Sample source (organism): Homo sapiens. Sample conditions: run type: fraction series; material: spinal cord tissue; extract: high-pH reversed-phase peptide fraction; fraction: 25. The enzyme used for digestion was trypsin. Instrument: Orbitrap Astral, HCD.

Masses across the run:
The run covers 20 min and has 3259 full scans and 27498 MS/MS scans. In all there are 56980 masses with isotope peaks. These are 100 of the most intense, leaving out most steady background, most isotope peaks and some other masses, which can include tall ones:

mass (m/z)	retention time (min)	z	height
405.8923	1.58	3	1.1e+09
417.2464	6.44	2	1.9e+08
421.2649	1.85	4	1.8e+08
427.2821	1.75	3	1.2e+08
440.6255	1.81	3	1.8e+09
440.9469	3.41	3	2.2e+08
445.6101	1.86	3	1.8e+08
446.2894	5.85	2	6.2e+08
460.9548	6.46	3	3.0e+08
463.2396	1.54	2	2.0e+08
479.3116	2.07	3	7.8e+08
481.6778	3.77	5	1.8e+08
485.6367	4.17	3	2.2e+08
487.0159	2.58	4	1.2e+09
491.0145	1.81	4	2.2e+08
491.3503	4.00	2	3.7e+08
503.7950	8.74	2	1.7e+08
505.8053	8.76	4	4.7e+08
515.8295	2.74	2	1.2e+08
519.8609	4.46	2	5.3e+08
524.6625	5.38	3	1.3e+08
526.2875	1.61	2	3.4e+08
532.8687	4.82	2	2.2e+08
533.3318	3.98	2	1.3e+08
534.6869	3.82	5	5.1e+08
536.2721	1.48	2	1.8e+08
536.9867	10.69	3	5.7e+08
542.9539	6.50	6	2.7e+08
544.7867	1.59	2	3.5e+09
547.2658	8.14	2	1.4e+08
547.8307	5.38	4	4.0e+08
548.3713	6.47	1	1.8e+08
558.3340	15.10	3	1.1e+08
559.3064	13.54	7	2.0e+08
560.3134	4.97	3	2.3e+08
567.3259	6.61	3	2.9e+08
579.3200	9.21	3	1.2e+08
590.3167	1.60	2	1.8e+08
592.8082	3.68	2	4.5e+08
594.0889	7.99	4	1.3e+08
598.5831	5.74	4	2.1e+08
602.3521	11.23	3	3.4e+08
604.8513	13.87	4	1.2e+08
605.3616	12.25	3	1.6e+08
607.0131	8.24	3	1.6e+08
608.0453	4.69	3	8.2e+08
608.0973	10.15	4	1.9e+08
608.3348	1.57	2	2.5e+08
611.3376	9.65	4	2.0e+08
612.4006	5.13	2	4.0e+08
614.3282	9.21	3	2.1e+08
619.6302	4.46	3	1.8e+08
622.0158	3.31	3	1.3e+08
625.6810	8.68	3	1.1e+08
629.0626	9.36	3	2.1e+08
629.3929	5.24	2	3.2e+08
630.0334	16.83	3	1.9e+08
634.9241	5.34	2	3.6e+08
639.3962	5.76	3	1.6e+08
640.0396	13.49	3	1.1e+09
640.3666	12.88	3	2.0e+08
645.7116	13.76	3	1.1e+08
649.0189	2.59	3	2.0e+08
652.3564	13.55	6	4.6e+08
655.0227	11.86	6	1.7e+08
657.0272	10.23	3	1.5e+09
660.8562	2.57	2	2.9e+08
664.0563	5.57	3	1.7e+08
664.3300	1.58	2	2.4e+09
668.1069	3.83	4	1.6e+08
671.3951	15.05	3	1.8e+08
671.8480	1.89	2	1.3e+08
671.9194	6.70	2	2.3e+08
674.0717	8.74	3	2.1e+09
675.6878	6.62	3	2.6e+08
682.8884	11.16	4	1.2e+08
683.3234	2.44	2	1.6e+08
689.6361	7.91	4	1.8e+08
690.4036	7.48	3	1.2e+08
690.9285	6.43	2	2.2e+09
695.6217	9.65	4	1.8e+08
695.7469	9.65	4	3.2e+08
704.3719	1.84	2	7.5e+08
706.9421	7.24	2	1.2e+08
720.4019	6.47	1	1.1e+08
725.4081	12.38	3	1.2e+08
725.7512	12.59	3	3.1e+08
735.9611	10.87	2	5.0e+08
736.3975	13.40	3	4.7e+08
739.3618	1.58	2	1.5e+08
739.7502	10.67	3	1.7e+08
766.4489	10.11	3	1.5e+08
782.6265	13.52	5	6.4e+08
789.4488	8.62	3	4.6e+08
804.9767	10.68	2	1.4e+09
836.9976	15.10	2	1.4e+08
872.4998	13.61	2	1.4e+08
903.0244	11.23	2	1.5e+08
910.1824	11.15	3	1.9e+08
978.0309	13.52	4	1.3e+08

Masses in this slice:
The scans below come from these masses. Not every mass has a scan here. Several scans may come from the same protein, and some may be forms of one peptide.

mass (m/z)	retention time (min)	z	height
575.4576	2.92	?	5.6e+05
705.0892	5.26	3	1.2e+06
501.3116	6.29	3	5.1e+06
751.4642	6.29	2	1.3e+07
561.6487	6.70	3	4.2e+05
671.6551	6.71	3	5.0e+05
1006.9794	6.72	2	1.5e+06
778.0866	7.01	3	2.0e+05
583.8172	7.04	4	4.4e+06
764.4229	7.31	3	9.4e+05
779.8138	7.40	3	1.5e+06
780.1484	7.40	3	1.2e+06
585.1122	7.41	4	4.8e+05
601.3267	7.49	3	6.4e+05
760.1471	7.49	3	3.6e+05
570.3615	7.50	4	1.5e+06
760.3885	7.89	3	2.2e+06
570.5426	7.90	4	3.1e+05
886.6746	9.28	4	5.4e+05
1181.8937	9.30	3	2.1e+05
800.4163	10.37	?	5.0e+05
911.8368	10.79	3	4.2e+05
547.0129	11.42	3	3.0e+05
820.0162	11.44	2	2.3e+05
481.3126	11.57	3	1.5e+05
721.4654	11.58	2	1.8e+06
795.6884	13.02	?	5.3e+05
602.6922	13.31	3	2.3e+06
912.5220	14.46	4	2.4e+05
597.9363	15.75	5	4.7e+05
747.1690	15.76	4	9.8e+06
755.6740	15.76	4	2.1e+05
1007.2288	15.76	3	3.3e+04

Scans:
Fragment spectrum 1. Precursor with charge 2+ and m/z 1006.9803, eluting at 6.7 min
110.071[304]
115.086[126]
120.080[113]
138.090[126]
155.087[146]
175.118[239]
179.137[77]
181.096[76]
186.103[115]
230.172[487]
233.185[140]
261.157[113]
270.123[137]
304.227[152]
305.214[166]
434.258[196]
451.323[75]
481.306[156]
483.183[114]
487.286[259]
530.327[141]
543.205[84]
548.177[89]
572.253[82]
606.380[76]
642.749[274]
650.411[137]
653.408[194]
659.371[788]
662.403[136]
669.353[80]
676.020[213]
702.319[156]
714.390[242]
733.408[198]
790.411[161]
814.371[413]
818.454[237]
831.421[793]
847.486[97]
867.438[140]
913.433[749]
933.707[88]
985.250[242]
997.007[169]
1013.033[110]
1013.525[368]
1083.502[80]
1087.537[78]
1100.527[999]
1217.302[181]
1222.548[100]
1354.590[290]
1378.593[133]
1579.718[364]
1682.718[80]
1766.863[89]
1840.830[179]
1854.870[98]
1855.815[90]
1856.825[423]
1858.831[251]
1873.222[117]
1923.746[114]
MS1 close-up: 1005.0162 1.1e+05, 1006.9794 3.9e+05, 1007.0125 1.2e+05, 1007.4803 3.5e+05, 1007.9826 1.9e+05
Likeliest peptide: [TMTpro]-EYC[Carbamidomethyl]GVPGDGDEELLR
P(correct): 99%
From: Protein AMBP (AMBP, P02760)
Fragment assignments:
y1: 175.12
cleaved tag: 305.21
b1: 434.26
y4: 530.33
y5: 659.37
b4: 814.37
y7: 831.42
b5: 913.43
y10-NH3: 1083.50
y10: 1100.53
b10: 1354.59
y14: 1579.72

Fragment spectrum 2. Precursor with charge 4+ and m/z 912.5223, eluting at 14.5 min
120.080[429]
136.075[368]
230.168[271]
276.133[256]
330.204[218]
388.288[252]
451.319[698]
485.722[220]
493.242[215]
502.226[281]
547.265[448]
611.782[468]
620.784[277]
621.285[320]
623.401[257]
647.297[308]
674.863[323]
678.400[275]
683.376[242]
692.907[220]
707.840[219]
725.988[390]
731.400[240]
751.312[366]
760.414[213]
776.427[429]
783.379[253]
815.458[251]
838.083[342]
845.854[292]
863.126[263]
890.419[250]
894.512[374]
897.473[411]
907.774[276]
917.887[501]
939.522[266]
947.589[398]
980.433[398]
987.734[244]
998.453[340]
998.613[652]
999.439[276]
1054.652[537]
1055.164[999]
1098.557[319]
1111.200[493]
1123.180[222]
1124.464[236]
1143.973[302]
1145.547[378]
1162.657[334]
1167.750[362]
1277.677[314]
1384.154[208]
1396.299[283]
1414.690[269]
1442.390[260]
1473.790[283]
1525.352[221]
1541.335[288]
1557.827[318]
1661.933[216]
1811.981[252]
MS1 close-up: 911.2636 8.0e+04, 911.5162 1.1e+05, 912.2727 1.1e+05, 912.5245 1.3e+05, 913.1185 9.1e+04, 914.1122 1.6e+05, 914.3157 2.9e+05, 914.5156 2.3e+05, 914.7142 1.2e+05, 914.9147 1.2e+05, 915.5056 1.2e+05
Likeliest peptide: [TMTpro]-TC[Carbamidomethyl]ESDTLEALLLTASERPK[TMTpro]PLLFK[TMTpro] selected as M+2
P(correct): 90%
From: UDP-glucose:glycoprotein glucosyltransferase 1 (UGGT1, Q9NYU2)
Fragment assignments:
F immonium: 120.08
y1: 451.32
y7²⁺: 725.99
p-NH3⁴⁺: 907.77
y11²⁺: 947.59
b6-H2O: 980.43
b6: 998.45
y13²⁺: 1054.65
y14²⁺: 1111.20
y15²⁺: 1167.75

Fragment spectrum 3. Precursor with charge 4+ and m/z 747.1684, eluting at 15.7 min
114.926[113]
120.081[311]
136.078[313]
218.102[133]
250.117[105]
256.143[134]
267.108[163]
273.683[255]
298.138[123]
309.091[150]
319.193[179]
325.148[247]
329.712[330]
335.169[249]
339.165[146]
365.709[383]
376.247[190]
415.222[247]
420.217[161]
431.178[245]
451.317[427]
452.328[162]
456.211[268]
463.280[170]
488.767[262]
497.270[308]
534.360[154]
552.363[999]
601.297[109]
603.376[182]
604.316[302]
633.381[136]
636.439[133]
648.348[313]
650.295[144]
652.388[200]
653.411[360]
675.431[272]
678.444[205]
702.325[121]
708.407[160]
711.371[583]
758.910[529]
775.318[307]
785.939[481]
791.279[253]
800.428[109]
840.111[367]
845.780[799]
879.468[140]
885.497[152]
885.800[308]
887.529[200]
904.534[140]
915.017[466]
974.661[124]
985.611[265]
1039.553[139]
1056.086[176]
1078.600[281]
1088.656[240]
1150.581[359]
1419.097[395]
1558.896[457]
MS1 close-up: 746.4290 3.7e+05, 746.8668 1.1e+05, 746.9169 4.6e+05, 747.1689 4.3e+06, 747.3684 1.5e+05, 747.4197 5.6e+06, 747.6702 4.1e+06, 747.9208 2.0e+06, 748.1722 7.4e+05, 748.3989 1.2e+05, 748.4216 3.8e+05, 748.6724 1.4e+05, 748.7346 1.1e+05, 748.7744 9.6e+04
Likeliest peptide: [TMTpro]-ALGSDLDSSLASLVGNLGISGTTTK[TMTpro]
P(correct): 90%
From: Clathrin coat assembly protein AP180 (SNAP91, O60641)
Fragment assignments:
b1: 376.25
y1: 451.32
y2: 552.36
b4: 633.38
y3: 653.41
b9: 1150.58

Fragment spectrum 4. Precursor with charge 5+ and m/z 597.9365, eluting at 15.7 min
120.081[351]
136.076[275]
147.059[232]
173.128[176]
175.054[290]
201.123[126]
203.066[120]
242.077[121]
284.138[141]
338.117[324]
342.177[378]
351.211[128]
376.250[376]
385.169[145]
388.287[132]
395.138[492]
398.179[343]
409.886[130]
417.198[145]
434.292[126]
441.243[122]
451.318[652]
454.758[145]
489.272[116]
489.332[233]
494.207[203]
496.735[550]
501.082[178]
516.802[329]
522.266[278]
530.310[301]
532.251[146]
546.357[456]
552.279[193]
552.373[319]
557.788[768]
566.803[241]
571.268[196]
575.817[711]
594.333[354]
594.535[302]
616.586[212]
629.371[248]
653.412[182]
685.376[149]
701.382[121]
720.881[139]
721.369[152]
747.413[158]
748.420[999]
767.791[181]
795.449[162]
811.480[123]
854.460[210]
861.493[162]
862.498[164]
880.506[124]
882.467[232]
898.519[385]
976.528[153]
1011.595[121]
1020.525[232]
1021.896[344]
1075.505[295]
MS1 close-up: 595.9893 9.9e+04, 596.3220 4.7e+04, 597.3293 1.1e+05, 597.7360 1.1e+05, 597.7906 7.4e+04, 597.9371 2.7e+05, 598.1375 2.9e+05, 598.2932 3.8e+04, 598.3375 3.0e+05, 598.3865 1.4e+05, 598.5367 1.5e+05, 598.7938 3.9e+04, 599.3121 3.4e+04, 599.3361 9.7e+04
Same neutral mass as scan 3, in a different charge state and at about the same time. Recurring here: scan 3's b1, y1, y2 and y3.
Likeliest peptide: [TMTpro]-ALGSDLDSSLASLVGNLGISGTTTK[TMTpro]
P(correct): 99%
From: Clathrin coat assembly protein AP180 (SNAP91, O60641)
Fragment assignments:
int(GNLG): 342.18
b1: 376.25
y1-NH3: 434.29
y6-NH3²⁺: 441.24
y1: 451.32
b2: 489.33
b3: 546.36
y2: 552.37
p-H2O⁵⁺: 594.33
p-NH3⁵⁺: 594.54
y3: 653.41
b5: 748.42
y5: 811.48
b6: 861.49
b6+i: 862.50
y6-H2O: 880.51
y6: 898.52
b7: 976.53
y7: 1011.60

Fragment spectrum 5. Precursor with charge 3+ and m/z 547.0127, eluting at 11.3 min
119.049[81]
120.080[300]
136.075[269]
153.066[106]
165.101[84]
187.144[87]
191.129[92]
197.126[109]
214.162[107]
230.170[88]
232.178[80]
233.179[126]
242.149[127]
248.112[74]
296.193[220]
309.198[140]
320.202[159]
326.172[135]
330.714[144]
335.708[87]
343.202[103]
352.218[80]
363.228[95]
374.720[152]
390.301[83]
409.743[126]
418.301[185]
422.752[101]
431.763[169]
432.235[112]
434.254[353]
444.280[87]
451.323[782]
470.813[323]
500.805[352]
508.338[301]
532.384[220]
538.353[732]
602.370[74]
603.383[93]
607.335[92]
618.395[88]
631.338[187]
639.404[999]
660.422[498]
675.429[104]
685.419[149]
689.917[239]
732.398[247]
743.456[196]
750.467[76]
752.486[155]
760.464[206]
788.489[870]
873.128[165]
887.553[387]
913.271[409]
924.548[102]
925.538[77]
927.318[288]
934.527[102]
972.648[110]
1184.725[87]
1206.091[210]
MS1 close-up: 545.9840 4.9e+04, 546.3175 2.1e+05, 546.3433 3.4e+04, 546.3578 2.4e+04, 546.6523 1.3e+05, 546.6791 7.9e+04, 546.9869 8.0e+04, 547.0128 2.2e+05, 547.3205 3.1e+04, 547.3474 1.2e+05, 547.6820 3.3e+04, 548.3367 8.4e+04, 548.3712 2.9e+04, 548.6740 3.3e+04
Likeliest peptide: [TMTpro]-EILQVITSK[TMTpro]
P(correct): 99%
From: ATPase family gene 2 protein homolog B (AFG2B, Q9BVQ7)
Fragment assignments:
y3²⁺: 320.20
b1: 434.25
y1: 451.32
y2: 538.35
y8²⁺: 603.38
y3: 639.40
b3: 660.42
y4: 752.49
b4: 788.49
b5: 887.55

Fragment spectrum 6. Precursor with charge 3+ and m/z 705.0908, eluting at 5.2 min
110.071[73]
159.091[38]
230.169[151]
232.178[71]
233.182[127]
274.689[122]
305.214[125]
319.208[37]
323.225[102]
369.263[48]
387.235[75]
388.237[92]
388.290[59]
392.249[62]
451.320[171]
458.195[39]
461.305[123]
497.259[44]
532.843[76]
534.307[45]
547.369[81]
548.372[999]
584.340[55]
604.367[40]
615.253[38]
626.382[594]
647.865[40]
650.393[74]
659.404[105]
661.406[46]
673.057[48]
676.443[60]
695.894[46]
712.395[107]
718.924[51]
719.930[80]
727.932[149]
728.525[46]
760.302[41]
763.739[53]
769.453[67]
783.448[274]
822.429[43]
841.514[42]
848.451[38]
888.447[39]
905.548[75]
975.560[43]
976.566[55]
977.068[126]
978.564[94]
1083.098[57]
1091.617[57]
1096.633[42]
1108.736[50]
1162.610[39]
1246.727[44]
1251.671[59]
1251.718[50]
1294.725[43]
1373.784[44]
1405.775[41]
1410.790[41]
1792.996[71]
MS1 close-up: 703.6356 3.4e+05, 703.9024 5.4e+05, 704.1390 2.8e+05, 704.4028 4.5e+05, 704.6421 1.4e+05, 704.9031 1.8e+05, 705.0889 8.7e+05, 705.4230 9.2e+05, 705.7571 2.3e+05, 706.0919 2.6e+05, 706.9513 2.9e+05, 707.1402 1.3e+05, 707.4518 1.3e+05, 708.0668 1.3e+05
Likeliest peptide: [TMTpro]-K[TMTpro]LTGGAN[Deamidated]WQPK[TMTpro]
P(correct): 80%
From: Clathrin coat assembly protein AP180 (SNAP91, O60641), if the peptide is right
Fragment assignments:
W immonium: 159.09
y2²⁺: 274.69
cleaved tag: 305.21
b1²⁺: 369.26
y1: 451.32
y2: 548.37
b7²⁺: 626.38
y3-NH3: 659.40
y3: 676.44
b9²⁺: 783.45
y8: 1162.61

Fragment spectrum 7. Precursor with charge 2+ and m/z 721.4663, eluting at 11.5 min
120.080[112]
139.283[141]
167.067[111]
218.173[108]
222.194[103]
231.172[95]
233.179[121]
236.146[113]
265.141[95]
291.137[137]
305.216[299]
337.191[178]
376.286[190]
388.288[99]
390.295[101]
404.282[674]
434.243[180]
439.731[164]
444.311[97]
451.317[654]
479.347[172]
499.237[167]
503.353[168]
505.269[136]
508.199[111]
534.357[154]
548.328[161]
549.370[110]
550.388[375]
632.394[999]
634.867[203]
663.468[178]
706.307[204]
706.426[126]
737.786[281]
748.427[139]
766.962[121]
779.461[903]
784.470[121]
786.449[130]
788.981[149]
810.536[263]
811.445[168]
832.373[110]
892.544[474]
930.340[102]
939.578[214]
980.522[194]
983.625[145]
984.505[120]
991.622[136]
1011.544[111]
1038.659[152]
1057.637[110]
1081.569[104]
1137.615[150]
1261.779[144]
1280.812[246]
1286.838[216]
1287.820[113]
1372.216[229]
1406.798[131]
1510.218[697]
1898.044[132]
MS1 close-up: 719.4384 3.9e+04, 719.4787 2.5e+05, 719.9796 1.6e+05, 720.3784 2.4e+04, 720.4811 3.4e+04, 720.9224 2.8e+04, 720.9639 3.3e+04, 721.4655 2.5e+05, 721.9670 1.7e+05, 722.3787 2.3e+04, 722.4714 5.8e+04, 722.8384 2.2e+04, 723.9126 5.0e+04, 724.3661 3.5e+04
Likeliest peptide: [TMTpro]-VVEFLVK[TMTpro]
P(correct): 99%
From: Cyclin-dependent kinase 4 inhibitor C (CDKN2C, P42773)
Fragment assignments:
F immonium: 120.08
cleaved tag: 305.22
a1: 376.29
b1: 404.28
y1: 451.32
b2: 503.35
y2: 550.39
b3: 632.39
y3: 663.47
b4: 779.46
y4: 810.54
b5: 892.54
y5: 939.58
b6: 991.62
y6: 1038.66

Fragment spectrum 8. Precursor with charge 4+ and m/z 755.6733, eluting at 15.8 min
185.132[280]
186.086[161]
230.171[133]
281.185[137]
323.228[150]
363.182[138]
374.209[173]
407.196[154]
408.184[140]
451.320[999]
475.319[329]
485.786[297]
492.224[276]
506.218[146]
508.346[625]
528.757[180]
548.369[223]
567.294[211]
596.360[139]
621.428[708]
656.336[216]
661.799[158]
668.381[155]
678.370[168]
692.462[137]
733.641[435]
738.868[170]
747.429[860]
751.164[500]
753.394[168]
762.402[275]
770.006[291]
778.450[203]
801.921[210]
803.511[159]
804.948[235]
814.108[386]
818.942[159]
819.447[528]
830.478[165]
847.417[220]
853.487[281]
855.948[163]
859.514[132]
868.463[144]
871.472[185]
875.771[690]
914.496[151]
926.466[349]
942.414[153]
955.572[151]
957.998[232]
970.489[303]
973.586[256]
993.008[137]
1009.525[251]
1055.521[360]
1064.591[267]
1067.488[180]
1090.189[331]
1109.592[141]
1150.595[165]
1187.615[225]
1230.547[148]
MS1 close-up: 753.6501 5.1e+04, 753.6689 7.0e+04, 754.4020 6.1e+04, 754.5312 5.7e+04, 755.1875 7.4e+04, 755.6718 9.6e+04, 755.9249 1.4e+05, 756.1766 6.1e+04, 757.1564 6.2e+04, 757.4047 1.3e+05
Likeliest peptide: [TMTpro]-EALELIPNDHSLMFSLANVLGK[TMTpro]
P(correct): 90%
From: Protein O-mannosyl-transferase TMTC4 (TMTC4, Q5T4D3)
Fragment assignments:
y1: 451.32
y2: 508.35
y3: 621.43
b4: 747.43
p-H2O⁴⁺: 751.16
b11-H2O²⁺: 753.39
b11²⁺: 762.40
b12²⁺: 818.94
b6-H2O: 955.57
b14²⁺: 958.00
b6: 973.59
b15-NH3²⁺: 993.01
b18²⁺: 1150.60

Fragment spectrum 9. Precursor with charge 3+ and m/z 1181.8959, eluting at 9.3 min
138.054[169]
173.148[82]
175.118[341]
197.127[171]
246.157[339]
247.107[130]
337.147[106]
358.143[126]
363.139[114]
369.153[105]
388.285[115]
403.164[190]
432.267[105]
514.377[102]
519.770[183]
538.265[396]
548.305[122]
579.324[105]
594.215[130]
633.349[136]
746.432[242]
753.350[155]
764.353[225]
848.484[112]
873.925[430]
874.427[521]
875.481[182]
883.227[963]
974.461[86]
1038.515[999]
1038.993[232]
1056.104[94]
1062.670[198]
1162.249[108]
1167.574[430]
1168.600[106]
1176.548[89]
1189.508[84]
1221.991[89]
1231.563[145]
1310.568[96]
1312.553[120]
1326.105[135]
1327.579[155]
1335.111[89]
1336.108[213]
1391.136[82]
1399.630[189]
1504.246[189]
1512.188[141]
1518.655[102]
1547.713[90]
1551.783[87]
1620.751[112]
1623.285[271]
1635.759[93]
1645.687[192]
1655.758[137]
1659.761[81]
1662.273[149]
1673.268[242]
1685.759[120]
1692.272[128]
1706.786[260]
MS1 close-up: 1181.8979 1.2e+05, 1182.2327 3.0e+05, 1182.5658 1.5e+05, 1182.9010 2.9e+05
Likeliest peptide: [TMTpro]-QAELEYEWDTVELQQEEQARPEYEAR
P(correct): 90%
From: Anoctamin-6 (ANO6, Q4KMQ2)
Fragment assignments:
y1: 175.12
y2: 246.16
int(WDT): 403.16
y4: 538.27
int(YEWD): 594.22
b3: 633.35
b4: 746.43
y12²⁺: 753.35
y6: 764.35
y14²⁺: 873.93
y14²⁺+i: 874.43
b5: 875.48
y8-NH3: 974.46
y17²⁺: 1038.52
b7: 1167.57
y10-NH3: 1231.56
y21-H2O²⁺: 1326.11
y21²⁺: 1335.11
y22-NH3²⁺: 1391.14
y22²⁺: 1399.63
y24-NH3²⁺: 1512.19
y25-NH3²⁺: 1547.71

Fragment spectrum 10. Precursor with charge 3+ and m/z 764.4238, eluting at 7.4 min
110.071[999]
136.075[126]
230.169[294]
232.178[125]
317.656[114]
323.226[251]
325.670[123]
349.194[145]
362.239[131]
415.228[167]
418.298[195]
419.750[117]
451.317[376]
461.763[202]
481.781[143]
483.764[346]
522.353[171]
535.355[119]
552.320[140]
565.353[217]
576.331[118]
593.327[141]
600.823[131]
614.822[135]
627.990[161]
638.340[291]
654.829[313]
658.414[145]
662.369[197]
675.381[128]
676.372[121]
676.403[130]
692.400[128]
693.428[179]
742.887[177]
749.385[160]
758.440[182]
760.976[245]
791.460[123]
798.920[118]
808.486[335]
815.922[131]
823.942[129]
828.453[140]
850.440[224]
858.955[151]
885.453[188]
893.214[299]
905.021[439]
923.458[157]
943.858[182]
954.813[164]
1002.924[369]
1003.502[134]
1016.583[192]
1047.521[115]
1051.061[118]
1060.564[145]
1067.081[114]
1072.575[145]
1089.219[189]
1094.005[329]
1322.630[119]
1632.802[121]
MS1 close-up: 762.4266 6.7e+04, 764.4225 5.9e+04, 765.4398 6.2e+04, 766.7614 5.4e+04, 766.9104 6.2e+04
Likeliest peptide: [TMTpro]-GWQLNLQMAHSAQAK[TMTpro]
P(correct): 45%
From: COMM domain-containing protein 10 (COMMD10, Q9Y6G5), if the peptide is right
Fragment assignments:
H immonium: 110.07
b1: 362.24
y1: 451.32
y2: 522.35
y9²⁺: 638.34
b3: 676.37
y5-NH3: 791.46
y5: 808.49
b13²⁺: 885.45
b6: 1016.58

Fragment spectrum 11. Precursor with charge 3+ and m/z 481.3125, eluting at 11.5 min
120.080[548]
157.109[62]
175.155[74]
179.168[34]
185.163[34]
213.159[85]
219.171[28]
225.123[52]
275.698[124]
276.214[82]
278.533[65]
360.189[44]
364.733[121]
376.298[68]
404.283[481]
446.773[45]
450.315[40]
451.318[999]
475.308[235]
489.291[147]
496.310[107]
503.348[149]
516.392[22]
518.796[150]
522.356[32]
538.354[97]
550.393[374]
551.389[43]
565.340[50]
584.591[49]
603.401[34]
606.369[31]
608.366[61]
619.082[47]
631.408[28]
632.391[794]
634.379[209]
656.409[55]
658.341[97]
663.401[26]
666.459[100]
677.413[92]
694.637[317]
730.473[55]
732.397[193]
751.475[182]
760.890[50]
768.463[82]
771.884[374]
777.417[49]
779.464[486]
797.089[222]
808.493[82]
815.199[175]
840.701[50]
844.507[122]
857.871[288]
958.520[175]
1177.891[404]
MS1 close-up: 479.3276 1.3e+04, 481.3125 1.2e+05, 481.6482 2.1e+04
Same neutral mass as scan 7, in a different charge state and at about the same time. Recurring here: that scan's b1, b2, b3, b4, y1 and y2.
Likeliest peptide: [TMTpro]-VVEFLVK[TMTpro]
P(correct): 95%
From: Cyclin-dependent kinase 4 inhibitor C (CDKN2C, P42773)
Fragment assignments:
F immonium: 120.08
int(LV-CO): 185.16
int(LV): 213.16
y2²⁺: 275.70
b1: 404.28
y1: 451.32
p-H2O³⁺: 475.31
b2: 503.35
y2: 550.39
b3: 632.39
b4: 779.46

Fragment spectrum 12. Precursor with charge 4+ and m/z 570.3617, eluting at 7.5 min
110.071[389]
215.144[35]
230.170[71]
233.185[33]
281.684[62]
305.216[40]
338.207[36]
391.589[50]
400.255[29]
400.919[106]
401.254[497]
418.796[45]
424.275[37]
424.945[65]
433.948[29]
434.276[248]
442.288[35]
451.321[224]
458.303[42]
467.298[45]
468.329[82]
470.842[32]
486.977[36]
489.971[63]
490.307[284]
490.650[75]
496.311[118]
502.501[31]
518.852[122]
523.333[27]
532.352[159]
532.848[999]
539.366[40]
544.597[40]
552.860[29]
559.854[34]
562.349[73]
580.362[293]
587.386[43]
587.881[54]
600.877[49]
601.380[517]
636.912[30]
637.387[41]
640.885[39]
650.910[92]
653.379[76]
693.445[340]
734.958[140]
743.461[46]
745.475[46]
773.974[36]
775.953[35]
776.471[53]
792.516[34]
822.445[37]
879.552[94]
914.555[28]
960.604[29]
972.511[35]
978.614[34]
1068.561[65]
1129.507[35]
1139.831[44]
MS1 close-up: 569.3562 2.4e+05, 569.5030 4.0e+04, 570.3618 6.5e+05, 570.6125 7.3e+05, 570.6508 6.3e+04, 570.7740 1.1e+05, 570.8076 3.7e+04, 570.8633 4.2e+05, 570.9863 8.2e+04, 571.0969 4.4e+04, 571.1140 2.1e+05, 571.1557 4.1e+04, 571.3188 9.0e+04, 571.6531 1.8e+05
Likeliest peptide: [TMTpro]-VK[TMTpro]VEHVVSVLEK[TMTpro]
P(correct): 99%
From: UDP-glucose:glycoprotein glucosyltransferase 1 (UGGT1, Q9NYU2)
Fragment assignments:
H immonium: 110.07
y2-H2O²⁺: 281.68
cleaved tag: 305.22
b5³⁺: 401.25
b2²⁺: 418.80
b6³⁺: 434.28
y1: 451.32
b7³⁺: 467.30
b3²⁺: 468.33
b8³⁺: 496.31
b4²⁺: 532.85
y2-H2O: 562.35
y2: 580.36
b5²⁺: 601.38
b6²⁺: 650.91
y3: 693.45
b8-H2O²⁺: 734.96
y4: 792.52
y5: 879.55
b11²⁺: 914.56
y6-H2O: 960.60
y6: 978.61

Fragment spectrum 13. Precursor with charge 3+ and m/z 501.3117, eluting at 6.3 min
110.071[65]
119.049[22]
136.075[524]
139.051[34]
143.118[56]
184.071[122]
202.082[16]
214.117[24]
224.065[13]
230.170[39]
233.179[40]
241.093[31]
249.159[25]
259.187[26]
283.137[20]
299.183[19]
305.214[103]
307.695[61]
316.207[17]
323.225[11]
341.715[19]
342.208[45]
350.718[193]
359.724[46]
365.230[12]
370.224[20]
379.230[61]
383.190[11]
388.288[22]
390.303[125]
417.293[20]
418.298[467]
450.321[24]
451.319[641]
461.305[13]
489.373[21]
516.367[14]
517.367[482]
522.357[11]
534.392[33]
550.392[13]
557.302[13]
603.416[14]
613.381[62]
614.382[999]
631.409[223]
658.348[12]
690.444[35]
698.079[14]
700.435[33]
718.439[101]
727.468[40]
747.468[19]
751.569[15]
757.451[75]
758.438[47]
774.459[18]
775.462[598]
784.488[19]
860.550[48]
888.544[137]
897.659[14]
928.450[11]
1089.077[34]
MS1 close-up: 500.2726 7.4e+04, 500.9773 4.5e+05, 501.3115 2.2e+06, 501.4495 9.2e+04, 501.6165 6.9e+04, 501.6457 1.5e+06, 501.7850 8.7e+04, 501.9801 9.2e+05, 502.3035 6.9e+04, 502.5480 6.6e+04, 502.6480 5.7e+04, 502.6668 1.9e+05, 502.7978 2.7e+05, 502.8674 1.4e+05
Likeliest peptide: [TMTpro]-LVNSGIYK[TMTpro]
P(correct): 99%
From: Anoctamin-6 (ANO6, Q4KMQ2)
Fragment assignments:
Y immonium: 136.08
int(NS-H2O): 184.07
int(NS): 202.08
int(VN): 214.12
y2-NH3²⁺: 299.18
cleaved tag: 305.21
y2²⁺: 307.70
a1: 390.30
b1: 418.30
y1: 451.32
a2: 489.37
b2: 517.37
a3: 603.42
y2: 614.38
b3: 631.41
a4: 690.44
b4-H2O: 700.44
b4: 718.44
y3: 727.47
a5: 747.47
b5-H2O: 757.45
b5-NH3: 758.44
b5: 775.46
y4: 784.49
a6: 860.55
b6: 888.54

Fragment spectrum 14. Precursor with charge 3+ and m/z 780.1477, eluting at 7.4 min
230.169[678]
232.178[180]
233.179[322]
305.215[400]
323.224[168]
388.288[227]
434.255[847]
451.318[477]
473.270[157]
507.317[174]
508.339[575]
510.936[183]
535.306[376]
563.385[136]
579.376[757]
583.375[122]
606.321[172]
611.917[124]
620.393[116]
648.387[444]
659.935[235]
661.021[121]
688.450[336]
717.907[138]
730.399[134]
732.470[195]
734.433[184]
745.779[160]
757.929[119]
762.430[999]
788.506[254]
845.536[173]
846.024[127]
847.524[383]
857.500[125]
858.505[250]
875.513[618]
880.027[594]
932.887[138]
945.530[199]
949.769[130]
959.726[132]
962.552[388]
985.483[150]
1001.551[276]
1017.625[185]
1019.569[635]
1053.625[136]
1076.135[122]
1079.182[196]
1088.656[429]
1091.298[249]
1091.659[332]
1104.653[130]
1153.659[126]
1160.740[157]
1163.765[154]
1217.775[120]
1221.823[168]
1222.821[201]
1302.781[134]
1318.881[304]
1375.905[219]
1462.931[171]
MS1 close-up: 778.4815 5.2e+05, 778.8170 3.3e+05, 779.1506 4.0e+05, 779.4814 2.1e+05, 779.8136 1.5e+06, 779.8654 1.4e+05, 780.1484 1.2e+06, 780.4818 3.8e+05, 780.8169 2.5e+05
Likeliest peptide: [TMTpro]-ETLNISGPPLK[TMTpro]AGK[TMTpro] selected as M+1
P(correct): 99%
From: Cytosol aminopeptidase (LAP3, P28838)
Fragment assignments:
cleaved tag: 305.22
b1: 434.26
y1: 451.32
a2: 507.32
y2: 508.34
b2: 535.31
y3: 579.38
a3: 620.39
b3: 648.39
y7²⁺: 659.94
y8²⁺: 688.45
a4: 734.43
b4: 762.43
y10²⁺: 788.51
y11²⁺: 845.54
a5: 847.52
b5-H2O: 857.50
b5-NH3: 858.51
b5: 875.51
b11²⁺: 880.03
b6-NH3: 945.53
b6: 962.55
b7-H2O: 1001.55
b7: 1019.57
y6: 1221.82
y6+i: 1222.82
y7: 1318.88
y8: 1375.91
y9: 1462.93

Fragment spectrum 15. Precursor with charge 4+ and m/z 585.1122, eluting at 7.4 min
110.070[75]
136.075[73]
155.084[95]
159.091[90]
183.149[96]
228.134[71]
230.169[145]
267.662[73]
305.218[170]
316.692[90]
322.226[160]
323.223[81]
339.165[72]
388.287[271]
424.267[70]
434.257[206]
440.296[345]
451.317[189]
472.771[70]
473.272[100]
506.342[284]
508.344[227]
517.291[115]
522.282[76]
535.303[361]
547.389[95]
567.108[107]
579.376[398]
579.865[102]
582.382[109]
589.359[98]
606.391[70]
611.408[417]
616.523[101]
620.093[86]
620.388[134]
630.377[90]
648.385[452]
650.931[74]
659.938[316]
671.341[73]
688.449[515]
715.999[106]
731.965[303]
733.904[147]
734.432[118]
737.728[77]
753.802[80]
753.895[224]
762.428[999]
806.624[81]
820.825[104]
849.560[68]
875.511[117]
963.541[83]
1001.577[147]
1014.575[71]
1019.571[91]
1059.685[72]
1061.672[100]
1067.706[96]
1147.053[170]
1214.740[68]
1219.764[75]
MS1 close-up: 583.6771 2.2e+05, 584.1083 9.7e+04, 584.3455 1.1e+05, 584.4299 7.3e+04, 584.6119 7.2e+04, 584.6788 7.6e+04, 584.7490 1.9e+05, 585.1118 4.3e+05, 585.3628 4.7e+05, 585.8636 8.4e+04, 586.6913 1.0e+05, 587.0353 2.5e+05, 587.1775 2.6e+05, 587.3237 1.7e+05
Likeliest peptide: [TMTpro]-ETLNISGPPLK[TMTpro]AGK[TMTpro]
P(correct): 99%
From: Cytosol aminopeptidase (LAP3, P28838)
Fragment assignments:
int(LN): 228.13
int(SGPP): 339.17
b1: 434.26
y7³⁺: 440.30
y1: 451.32
y4²⁺: 506.34
y2: 508.34
b2-H2O: 517.29
b2: 535.30
y3: 579.38
y6²⁺: 611.41
a3: 620.39
b3-H2O: 630.38
b3: 648.39
y7²⁺: 659.94
y8²⁺: 688.45
y9²⁺: 731.97
a4: 734.43
b4: 762.43
b5: 875.51
b7: 1019.57

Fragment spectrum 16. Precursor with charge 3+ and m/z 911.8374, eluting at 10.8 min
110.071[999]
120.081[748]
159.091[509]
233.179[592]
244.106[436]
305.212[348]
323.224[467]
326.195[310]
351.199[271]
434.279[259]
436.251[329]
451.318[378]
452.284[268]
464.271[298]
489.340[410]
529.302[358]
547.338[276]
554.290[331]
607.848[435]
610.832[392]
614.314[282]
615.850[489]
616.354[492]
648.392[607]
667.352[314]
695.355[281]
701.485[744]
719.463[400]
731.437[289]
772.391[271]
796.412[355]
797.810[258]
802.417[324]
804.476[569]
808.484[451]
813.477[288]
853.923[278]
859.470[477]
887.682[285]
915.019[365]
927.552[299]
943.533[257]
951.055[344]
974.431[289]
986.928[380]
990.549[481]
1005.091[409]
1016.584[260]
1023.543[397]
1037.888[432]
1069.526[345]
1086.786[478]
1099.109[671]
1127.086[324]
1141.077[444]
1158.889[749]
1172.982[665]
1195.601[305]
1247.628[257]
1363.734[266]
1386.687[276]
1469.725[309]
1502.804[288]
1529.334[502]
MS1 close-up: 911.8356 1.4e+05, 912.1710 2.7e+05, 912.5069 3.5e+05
Likeliest peptide: [TMTpro]-LETVGWQLNLQMAHSAQAK[TMTpro]
P(correct): 90%
From: COMM domain-containing protein 10 (COMMD10, Q9Y6G5)
Fragment assignments:
H immonium: 110.07
W immonium: 159.09
cleaved tag: 305.21
y1: 451.32
y6-H2O²⁺: 464.27
b2: 547.34
b3: 648.39
b5: 804.48
y5: 808.48
b6: 990.55
y7: 1016.58
y11: 1502.80

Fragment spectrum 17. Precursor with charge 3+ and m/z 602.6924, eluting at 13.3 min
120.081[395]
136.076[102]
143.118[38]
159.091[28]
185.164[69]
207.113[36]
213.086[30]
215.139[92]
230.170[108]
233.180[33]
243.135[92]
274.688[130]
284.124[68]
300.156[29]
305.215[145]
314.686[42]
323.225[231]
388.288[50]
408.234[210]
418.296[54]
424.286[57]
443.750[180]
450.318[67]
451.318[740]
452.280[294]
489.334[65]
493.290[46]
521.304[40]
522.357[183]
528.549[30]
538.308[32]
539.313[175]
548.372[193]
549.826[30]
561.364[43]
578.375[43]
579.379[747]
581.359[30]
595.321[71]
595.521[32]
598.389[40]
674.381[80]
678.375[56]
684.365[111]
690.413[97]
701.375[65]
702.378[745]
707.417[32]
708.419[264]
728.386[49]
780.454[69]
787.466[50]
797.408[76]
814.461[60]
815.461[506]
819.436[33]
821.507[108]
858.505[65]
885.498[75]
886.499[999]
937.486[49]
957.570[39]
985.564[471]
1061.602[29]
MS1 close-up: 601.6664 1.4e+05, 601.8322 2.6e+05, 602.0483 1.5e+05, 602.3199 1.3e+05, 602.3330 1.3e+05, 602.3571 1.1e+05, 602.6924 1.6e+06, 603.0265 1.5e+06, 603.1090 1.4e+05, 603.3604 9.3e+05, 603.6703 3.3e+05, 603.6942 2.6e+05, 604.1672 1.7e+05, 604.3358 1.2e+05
Likeliest peptide: [TMTpro]-FSYLAVIEGAK[TMTpro]
P(correct): 99%
From: Tyrosine-protein phosphatase non-receptor type 1 (PTPN1, P18031)
Fragment assignments:
F immonium: 120.08
Y immonium: 136.08
int(IE-CO): 215.14
int(IE): 243.14
int(IEG): 300.16
cleaved tag: 305.22
a1: 424.29
y1: 451.32
b1: 452.28
b2-H2O: 521.30
y2: 522.36
b2: 539.31
y3-H2O: 561.36
y3: 579.38
a3: 674.38
b3-H2O: 684.37
y4-H2O: 690.41
b3: 702.38
y4: 708.42
a4: 787.47
b4: 815.46
y5: 821.51
a5: 858.51
b5: 886.50
a6: 957.57
b6: 985.56

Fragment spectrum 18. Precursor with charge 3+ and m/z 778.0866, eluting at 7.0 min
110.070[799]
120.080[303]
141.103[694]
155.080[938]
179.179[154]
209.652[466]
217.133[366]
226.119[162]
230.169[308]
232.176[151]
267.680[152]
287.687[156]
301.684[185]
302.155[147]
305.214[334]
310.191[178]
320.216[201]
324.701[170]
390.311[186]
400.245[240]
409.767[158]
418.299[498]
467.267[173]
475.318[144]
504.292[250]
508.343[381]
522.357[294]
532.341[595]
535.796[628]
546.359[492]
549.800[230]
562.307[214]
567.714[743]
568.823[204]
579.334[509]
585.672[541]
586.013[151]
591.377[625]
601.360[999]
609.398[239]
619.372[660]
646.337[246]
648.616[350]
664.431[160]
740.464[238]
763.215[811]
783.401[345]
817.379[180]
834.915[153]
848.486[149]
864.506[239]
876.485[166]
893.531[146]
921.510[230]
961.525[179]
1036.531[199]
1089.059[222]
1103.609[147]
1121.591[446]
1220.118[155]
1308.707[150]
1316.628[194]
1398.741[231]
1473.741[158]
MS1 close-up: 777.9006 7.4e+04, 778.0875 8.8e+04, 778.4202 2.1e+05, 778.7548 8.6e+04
Likeliest peptide: [TMTpro]-FVIHC[Carbamidomethyl]HIPQWGSDK[TMTpro]
P(correct): 90%
From: Core histone macro-H2A.2 (MACROH2A2, Q9P0M6)
Fragment assignments:
H immonium: 110.07
F immonium: 120.08
cleaved tag: 305.21
b6²⁺: 549.80
b3: 664.43
y11²⁺: 834.92
b5: 961.53
y7: 1121.59
b8: 1308.71

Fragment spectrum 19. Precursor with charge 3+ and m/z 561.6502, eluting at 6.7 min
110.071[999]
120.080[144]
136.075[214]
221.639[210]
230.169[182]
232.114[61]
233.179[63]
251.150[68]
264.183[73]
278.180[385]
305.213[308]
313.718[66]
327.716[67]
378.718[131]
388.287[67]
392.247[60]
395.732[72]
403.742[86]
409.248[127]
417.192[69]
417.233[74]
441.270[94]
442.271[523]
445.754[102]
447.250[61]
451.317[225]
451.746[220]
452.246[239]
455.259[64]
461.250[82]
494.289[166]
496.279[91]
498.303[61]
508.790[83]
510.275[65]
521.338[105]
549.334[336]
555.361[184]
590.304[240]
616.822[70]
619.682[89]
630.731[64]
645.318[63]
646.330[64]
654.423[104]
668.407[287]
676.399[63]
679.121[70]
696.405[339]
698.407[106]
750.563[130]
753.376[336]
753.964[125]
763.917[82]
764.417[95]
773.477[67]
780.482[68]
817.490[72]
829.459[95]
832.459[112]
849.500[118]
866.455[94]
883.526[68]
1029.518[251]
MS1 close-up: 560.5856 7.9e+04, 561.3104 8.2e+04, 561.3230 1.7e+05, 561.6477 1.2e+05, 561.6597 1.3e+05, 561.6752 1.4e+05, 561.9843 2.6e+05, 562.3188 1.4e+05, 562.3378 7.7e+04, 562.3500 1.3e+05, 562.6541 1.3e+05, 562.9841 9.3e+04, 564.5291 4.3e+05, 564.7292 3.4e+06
Likeliest peptide: [TMTpro]-HIVYLYGVC[Carbamidomethyl]VR
P(correct): 99%
From: Tyrosine-protein kinase JAK1 (JAK1, P23458)
Fragment assignments:
H immonium: 110.07
Y immonium: 136.08
b1²⁺: 221.64
b2²⁺: 278.18
cleaved tag: 305.21
b3²⁺: 327.72
b4²⁺: 409.25
y3-NH3: 417.19
b1: 442.27
b2: 555.36
y5: 590.30
b3: 654.42
y6: 753.38
b4: 817.49
y7: 866.46
y8: 1029.52

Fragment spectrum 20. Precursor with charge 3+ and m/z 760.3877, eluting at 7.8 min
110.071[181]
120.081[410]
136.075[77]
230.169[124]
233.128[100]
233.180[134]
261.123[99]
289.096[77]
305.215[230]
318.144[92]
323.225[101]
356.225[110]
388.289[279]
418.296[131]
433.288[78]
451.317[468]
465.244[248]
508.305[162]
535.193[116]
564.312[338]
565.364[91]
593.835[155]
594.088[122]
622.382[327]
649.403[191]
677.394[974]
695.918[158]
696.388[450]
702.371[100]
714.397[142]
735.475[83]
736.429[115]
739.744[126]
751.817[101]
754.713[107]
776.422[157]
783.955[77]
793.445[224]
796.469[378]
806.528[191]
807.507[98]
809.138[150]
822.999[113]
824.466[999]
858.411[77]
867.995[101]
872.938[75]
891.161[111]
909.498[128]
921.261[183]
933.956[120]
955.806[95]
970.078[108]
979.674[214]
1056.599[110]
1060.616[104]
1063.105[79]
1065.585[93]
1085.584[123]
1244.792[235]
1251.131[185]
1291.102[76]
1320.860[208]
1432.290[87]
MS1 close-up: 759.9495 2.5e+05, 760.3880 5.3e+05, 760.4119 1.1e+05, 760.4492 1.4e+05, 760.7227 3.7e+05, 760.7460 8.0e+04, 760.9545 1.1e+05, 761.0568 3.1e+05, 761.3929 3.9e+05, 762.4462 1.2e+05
Likeliest peptide: [TMTpro]-C[Carbamidomethyl]VLFPYGGC[Carbamidomethyl]QGNGNK[TMTpro]
P(correct): 99%
From: Protein AMBP (AMBP, P02760)
Fragment assignments:
F immonium: 120.08
Y immonium: 136.08
int(PY-CO): 233.13
int(PY): 261.12
int(C[Carbamidomethyl]Q): 289.10
cleaved tag: 305.22
int(PYG): 318.14
y1: 451.32
b1: 465.24
int(PYGGC[Carbamidomethyl]): 535.19
b2: 564.31
y2: 565.36
y3: 622.38
a3: 649.40
b3: 677.39
y4: 736.43
p-NH3³⁺: 754.71
y5-NH3: 776.42
y5: 793.45
a4: 796.47
b4: 824.47

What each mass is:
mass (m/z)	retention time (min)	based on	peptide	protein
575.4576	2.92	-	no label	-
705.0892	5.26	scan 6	[TMTpro]-K[TMTpro]LTGGAN[Deamidated]WQPK[TMTpro] (uncertain)	SNAP91, if the peptide is right
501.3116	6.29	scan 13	[TMTpro]-LVNSGIYK[TMTpro]	ANO6
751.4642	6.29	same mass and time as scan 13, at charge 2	[TMTpro]-LVNSGIYK[TMTpro]	ANO6
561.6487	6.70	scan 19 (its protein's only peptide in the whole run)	[TMTpro]-HIVYLYGVC[Carbamidomethyl]VR	JAK1 (rests on one peptide)
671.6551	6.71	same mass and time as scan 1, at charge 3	[TMTpro]-EYC[Carbamidomethyl]GVPGDGDEELLR	AMBP
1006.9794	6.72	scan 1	[TMTpro]-EYC[Carbamidomethyl]GVPGDGDEELLR	AMBP
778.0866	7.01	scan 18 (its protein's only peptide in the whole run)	[TMTpro]-FVIHC[Carbamidomethyl]HIPQWGSDK[TMTpro]	MACROH2A2 (rests on one peptide)
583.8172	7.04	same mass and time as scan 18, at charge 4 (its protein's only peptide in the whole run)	[TMTpro]-FVIHC[Carbamidomethyl]HIPQWGSDK[TMTpro]	MACROH2A2 (rests on one peptide)
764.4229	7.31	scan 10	[TMTpro]-GWQLNLQMAHSAQAK[TMTpro] (only a guess)	COMMD10, if the peptide is right
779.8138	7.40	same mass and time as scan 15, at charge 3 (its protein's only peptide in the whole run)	[TMTpro]-ETLNISGPPLK[TMTpro]AGK[TMTpro]	LAP3 (rests on one peptide)
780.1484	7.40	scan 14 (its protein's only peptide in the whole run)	[TMTpro]-ETLNISGPPLK[TMTpro]AGK[TMTpro] selected as M+1	LAP3 (rests on one peptide)
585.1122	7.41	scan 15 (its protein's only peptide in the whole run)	[TMTpro]-ETLNISGPPLK[TMTpro]AGK[TMTpro]	LAP3 (rests on one peptide)
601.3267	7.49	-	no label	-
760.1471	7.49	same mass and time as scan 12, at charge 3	[TMTpro]-VK[TMTpro]VEHVVSVLEK[TMTpro]	UGGT1
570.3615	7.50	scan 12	[TMTpro]-VK[TMTpro]VEHVVSVLEK[TMTpro]	UGGT1
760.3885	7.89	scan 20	[TMTpro]-C[Carbamidomethyl]VLFPYGGC[Carbamidomethyl]QGNGNK[TMTpro]	AMBP
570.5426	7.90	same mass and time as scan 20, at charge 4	[TMTpro]-C[Carbamidomethyl]VLFPYGGC[Carbamidomethyl]QGNGNK[TMTpro]	AMBP
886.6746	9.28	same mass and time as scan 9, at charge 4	[TMTpro]-QAELEYEWDTVELQQEEQARPEYEAR	ANO6
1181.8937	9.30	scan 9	[TMTpro]-QAELEYEWDTVELQQEEQARPEYEAR	ANO6
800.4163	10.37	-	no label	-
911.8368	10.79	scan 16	[TMTpro]-LETVGWQLNLQMAHSAQAK[TMTpro]	COMMD10
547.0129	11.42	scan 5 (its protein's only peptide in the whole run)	[TMTpro]-EILQVITSK[TMTpro]	AFG2B (rests on one peptide)
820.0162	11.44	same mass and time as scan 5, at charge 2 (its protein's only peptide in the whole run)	[TMTpro]-EILQVITSK[TMTpro]	AFG2B (rests on one peptide)
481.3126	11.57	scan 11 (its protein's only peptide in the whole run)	[TMTpro]-VVEFLVK[TMTpro]	CDKN2C (rests on one peptide)
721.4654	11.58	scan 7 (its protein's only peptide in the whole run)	[TMTpro]-VVEFLVK[TMTpro]	CDKN2C (rests on one peptide)
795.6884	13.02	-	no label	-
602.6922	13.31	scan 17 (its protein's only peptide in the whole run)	[TMTpro]-FSYLAVIEGAK[TMTpro]	PTPN1 (rests on one peptide)
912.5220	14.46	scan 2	[TMTpro]-TC[Carbamidomethyl]ESDTLEALLLTASERPK[TMTpro]PLLFK[TMTpro] selected as M+2	UGGT1
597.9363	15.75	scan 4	[TMTpro]-ALGSDLDSSLASLVGNLGISGTTTK[TMTpro]	SNAP91
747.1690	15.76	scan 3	[TMTpro]-ALGSDLDSSLASLVGNLGISGTTTK[TMTpro]	SNAP91
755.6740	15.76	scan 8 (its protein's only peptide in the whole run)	[TMTpro]-EALELIPNDHSLMFSLANVLGK[TMTpro]	TMTC4 (rests on one peptide)
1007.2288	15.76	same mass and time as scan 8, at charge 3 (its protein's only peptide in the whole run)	[TMTpro]-EALELIPNDHSLMFSLANVLGK[TMTpro]	TMTC4 (rests on one peptide)

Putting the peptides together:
- Scans 1 and 20: 2 peptides of Protein AMBP (AMBP, P02760). These scans cover residues 312-326 and 335-349 of its 352 residues.
- Scans 2 and 12: 2 peptides of UDP-glucose:glycoprotein glucosyltransferase 1 (UGGT1, Q9NYU2). These scans cover residues 158-181 and 584-595 of its 1555 residues.
- Scans 9 and 13: 2 peptides of Anoctamin-6 (ANO6, Q4KMQ2). These scans cover residues 235-242 and 400-425 of its 910 residues.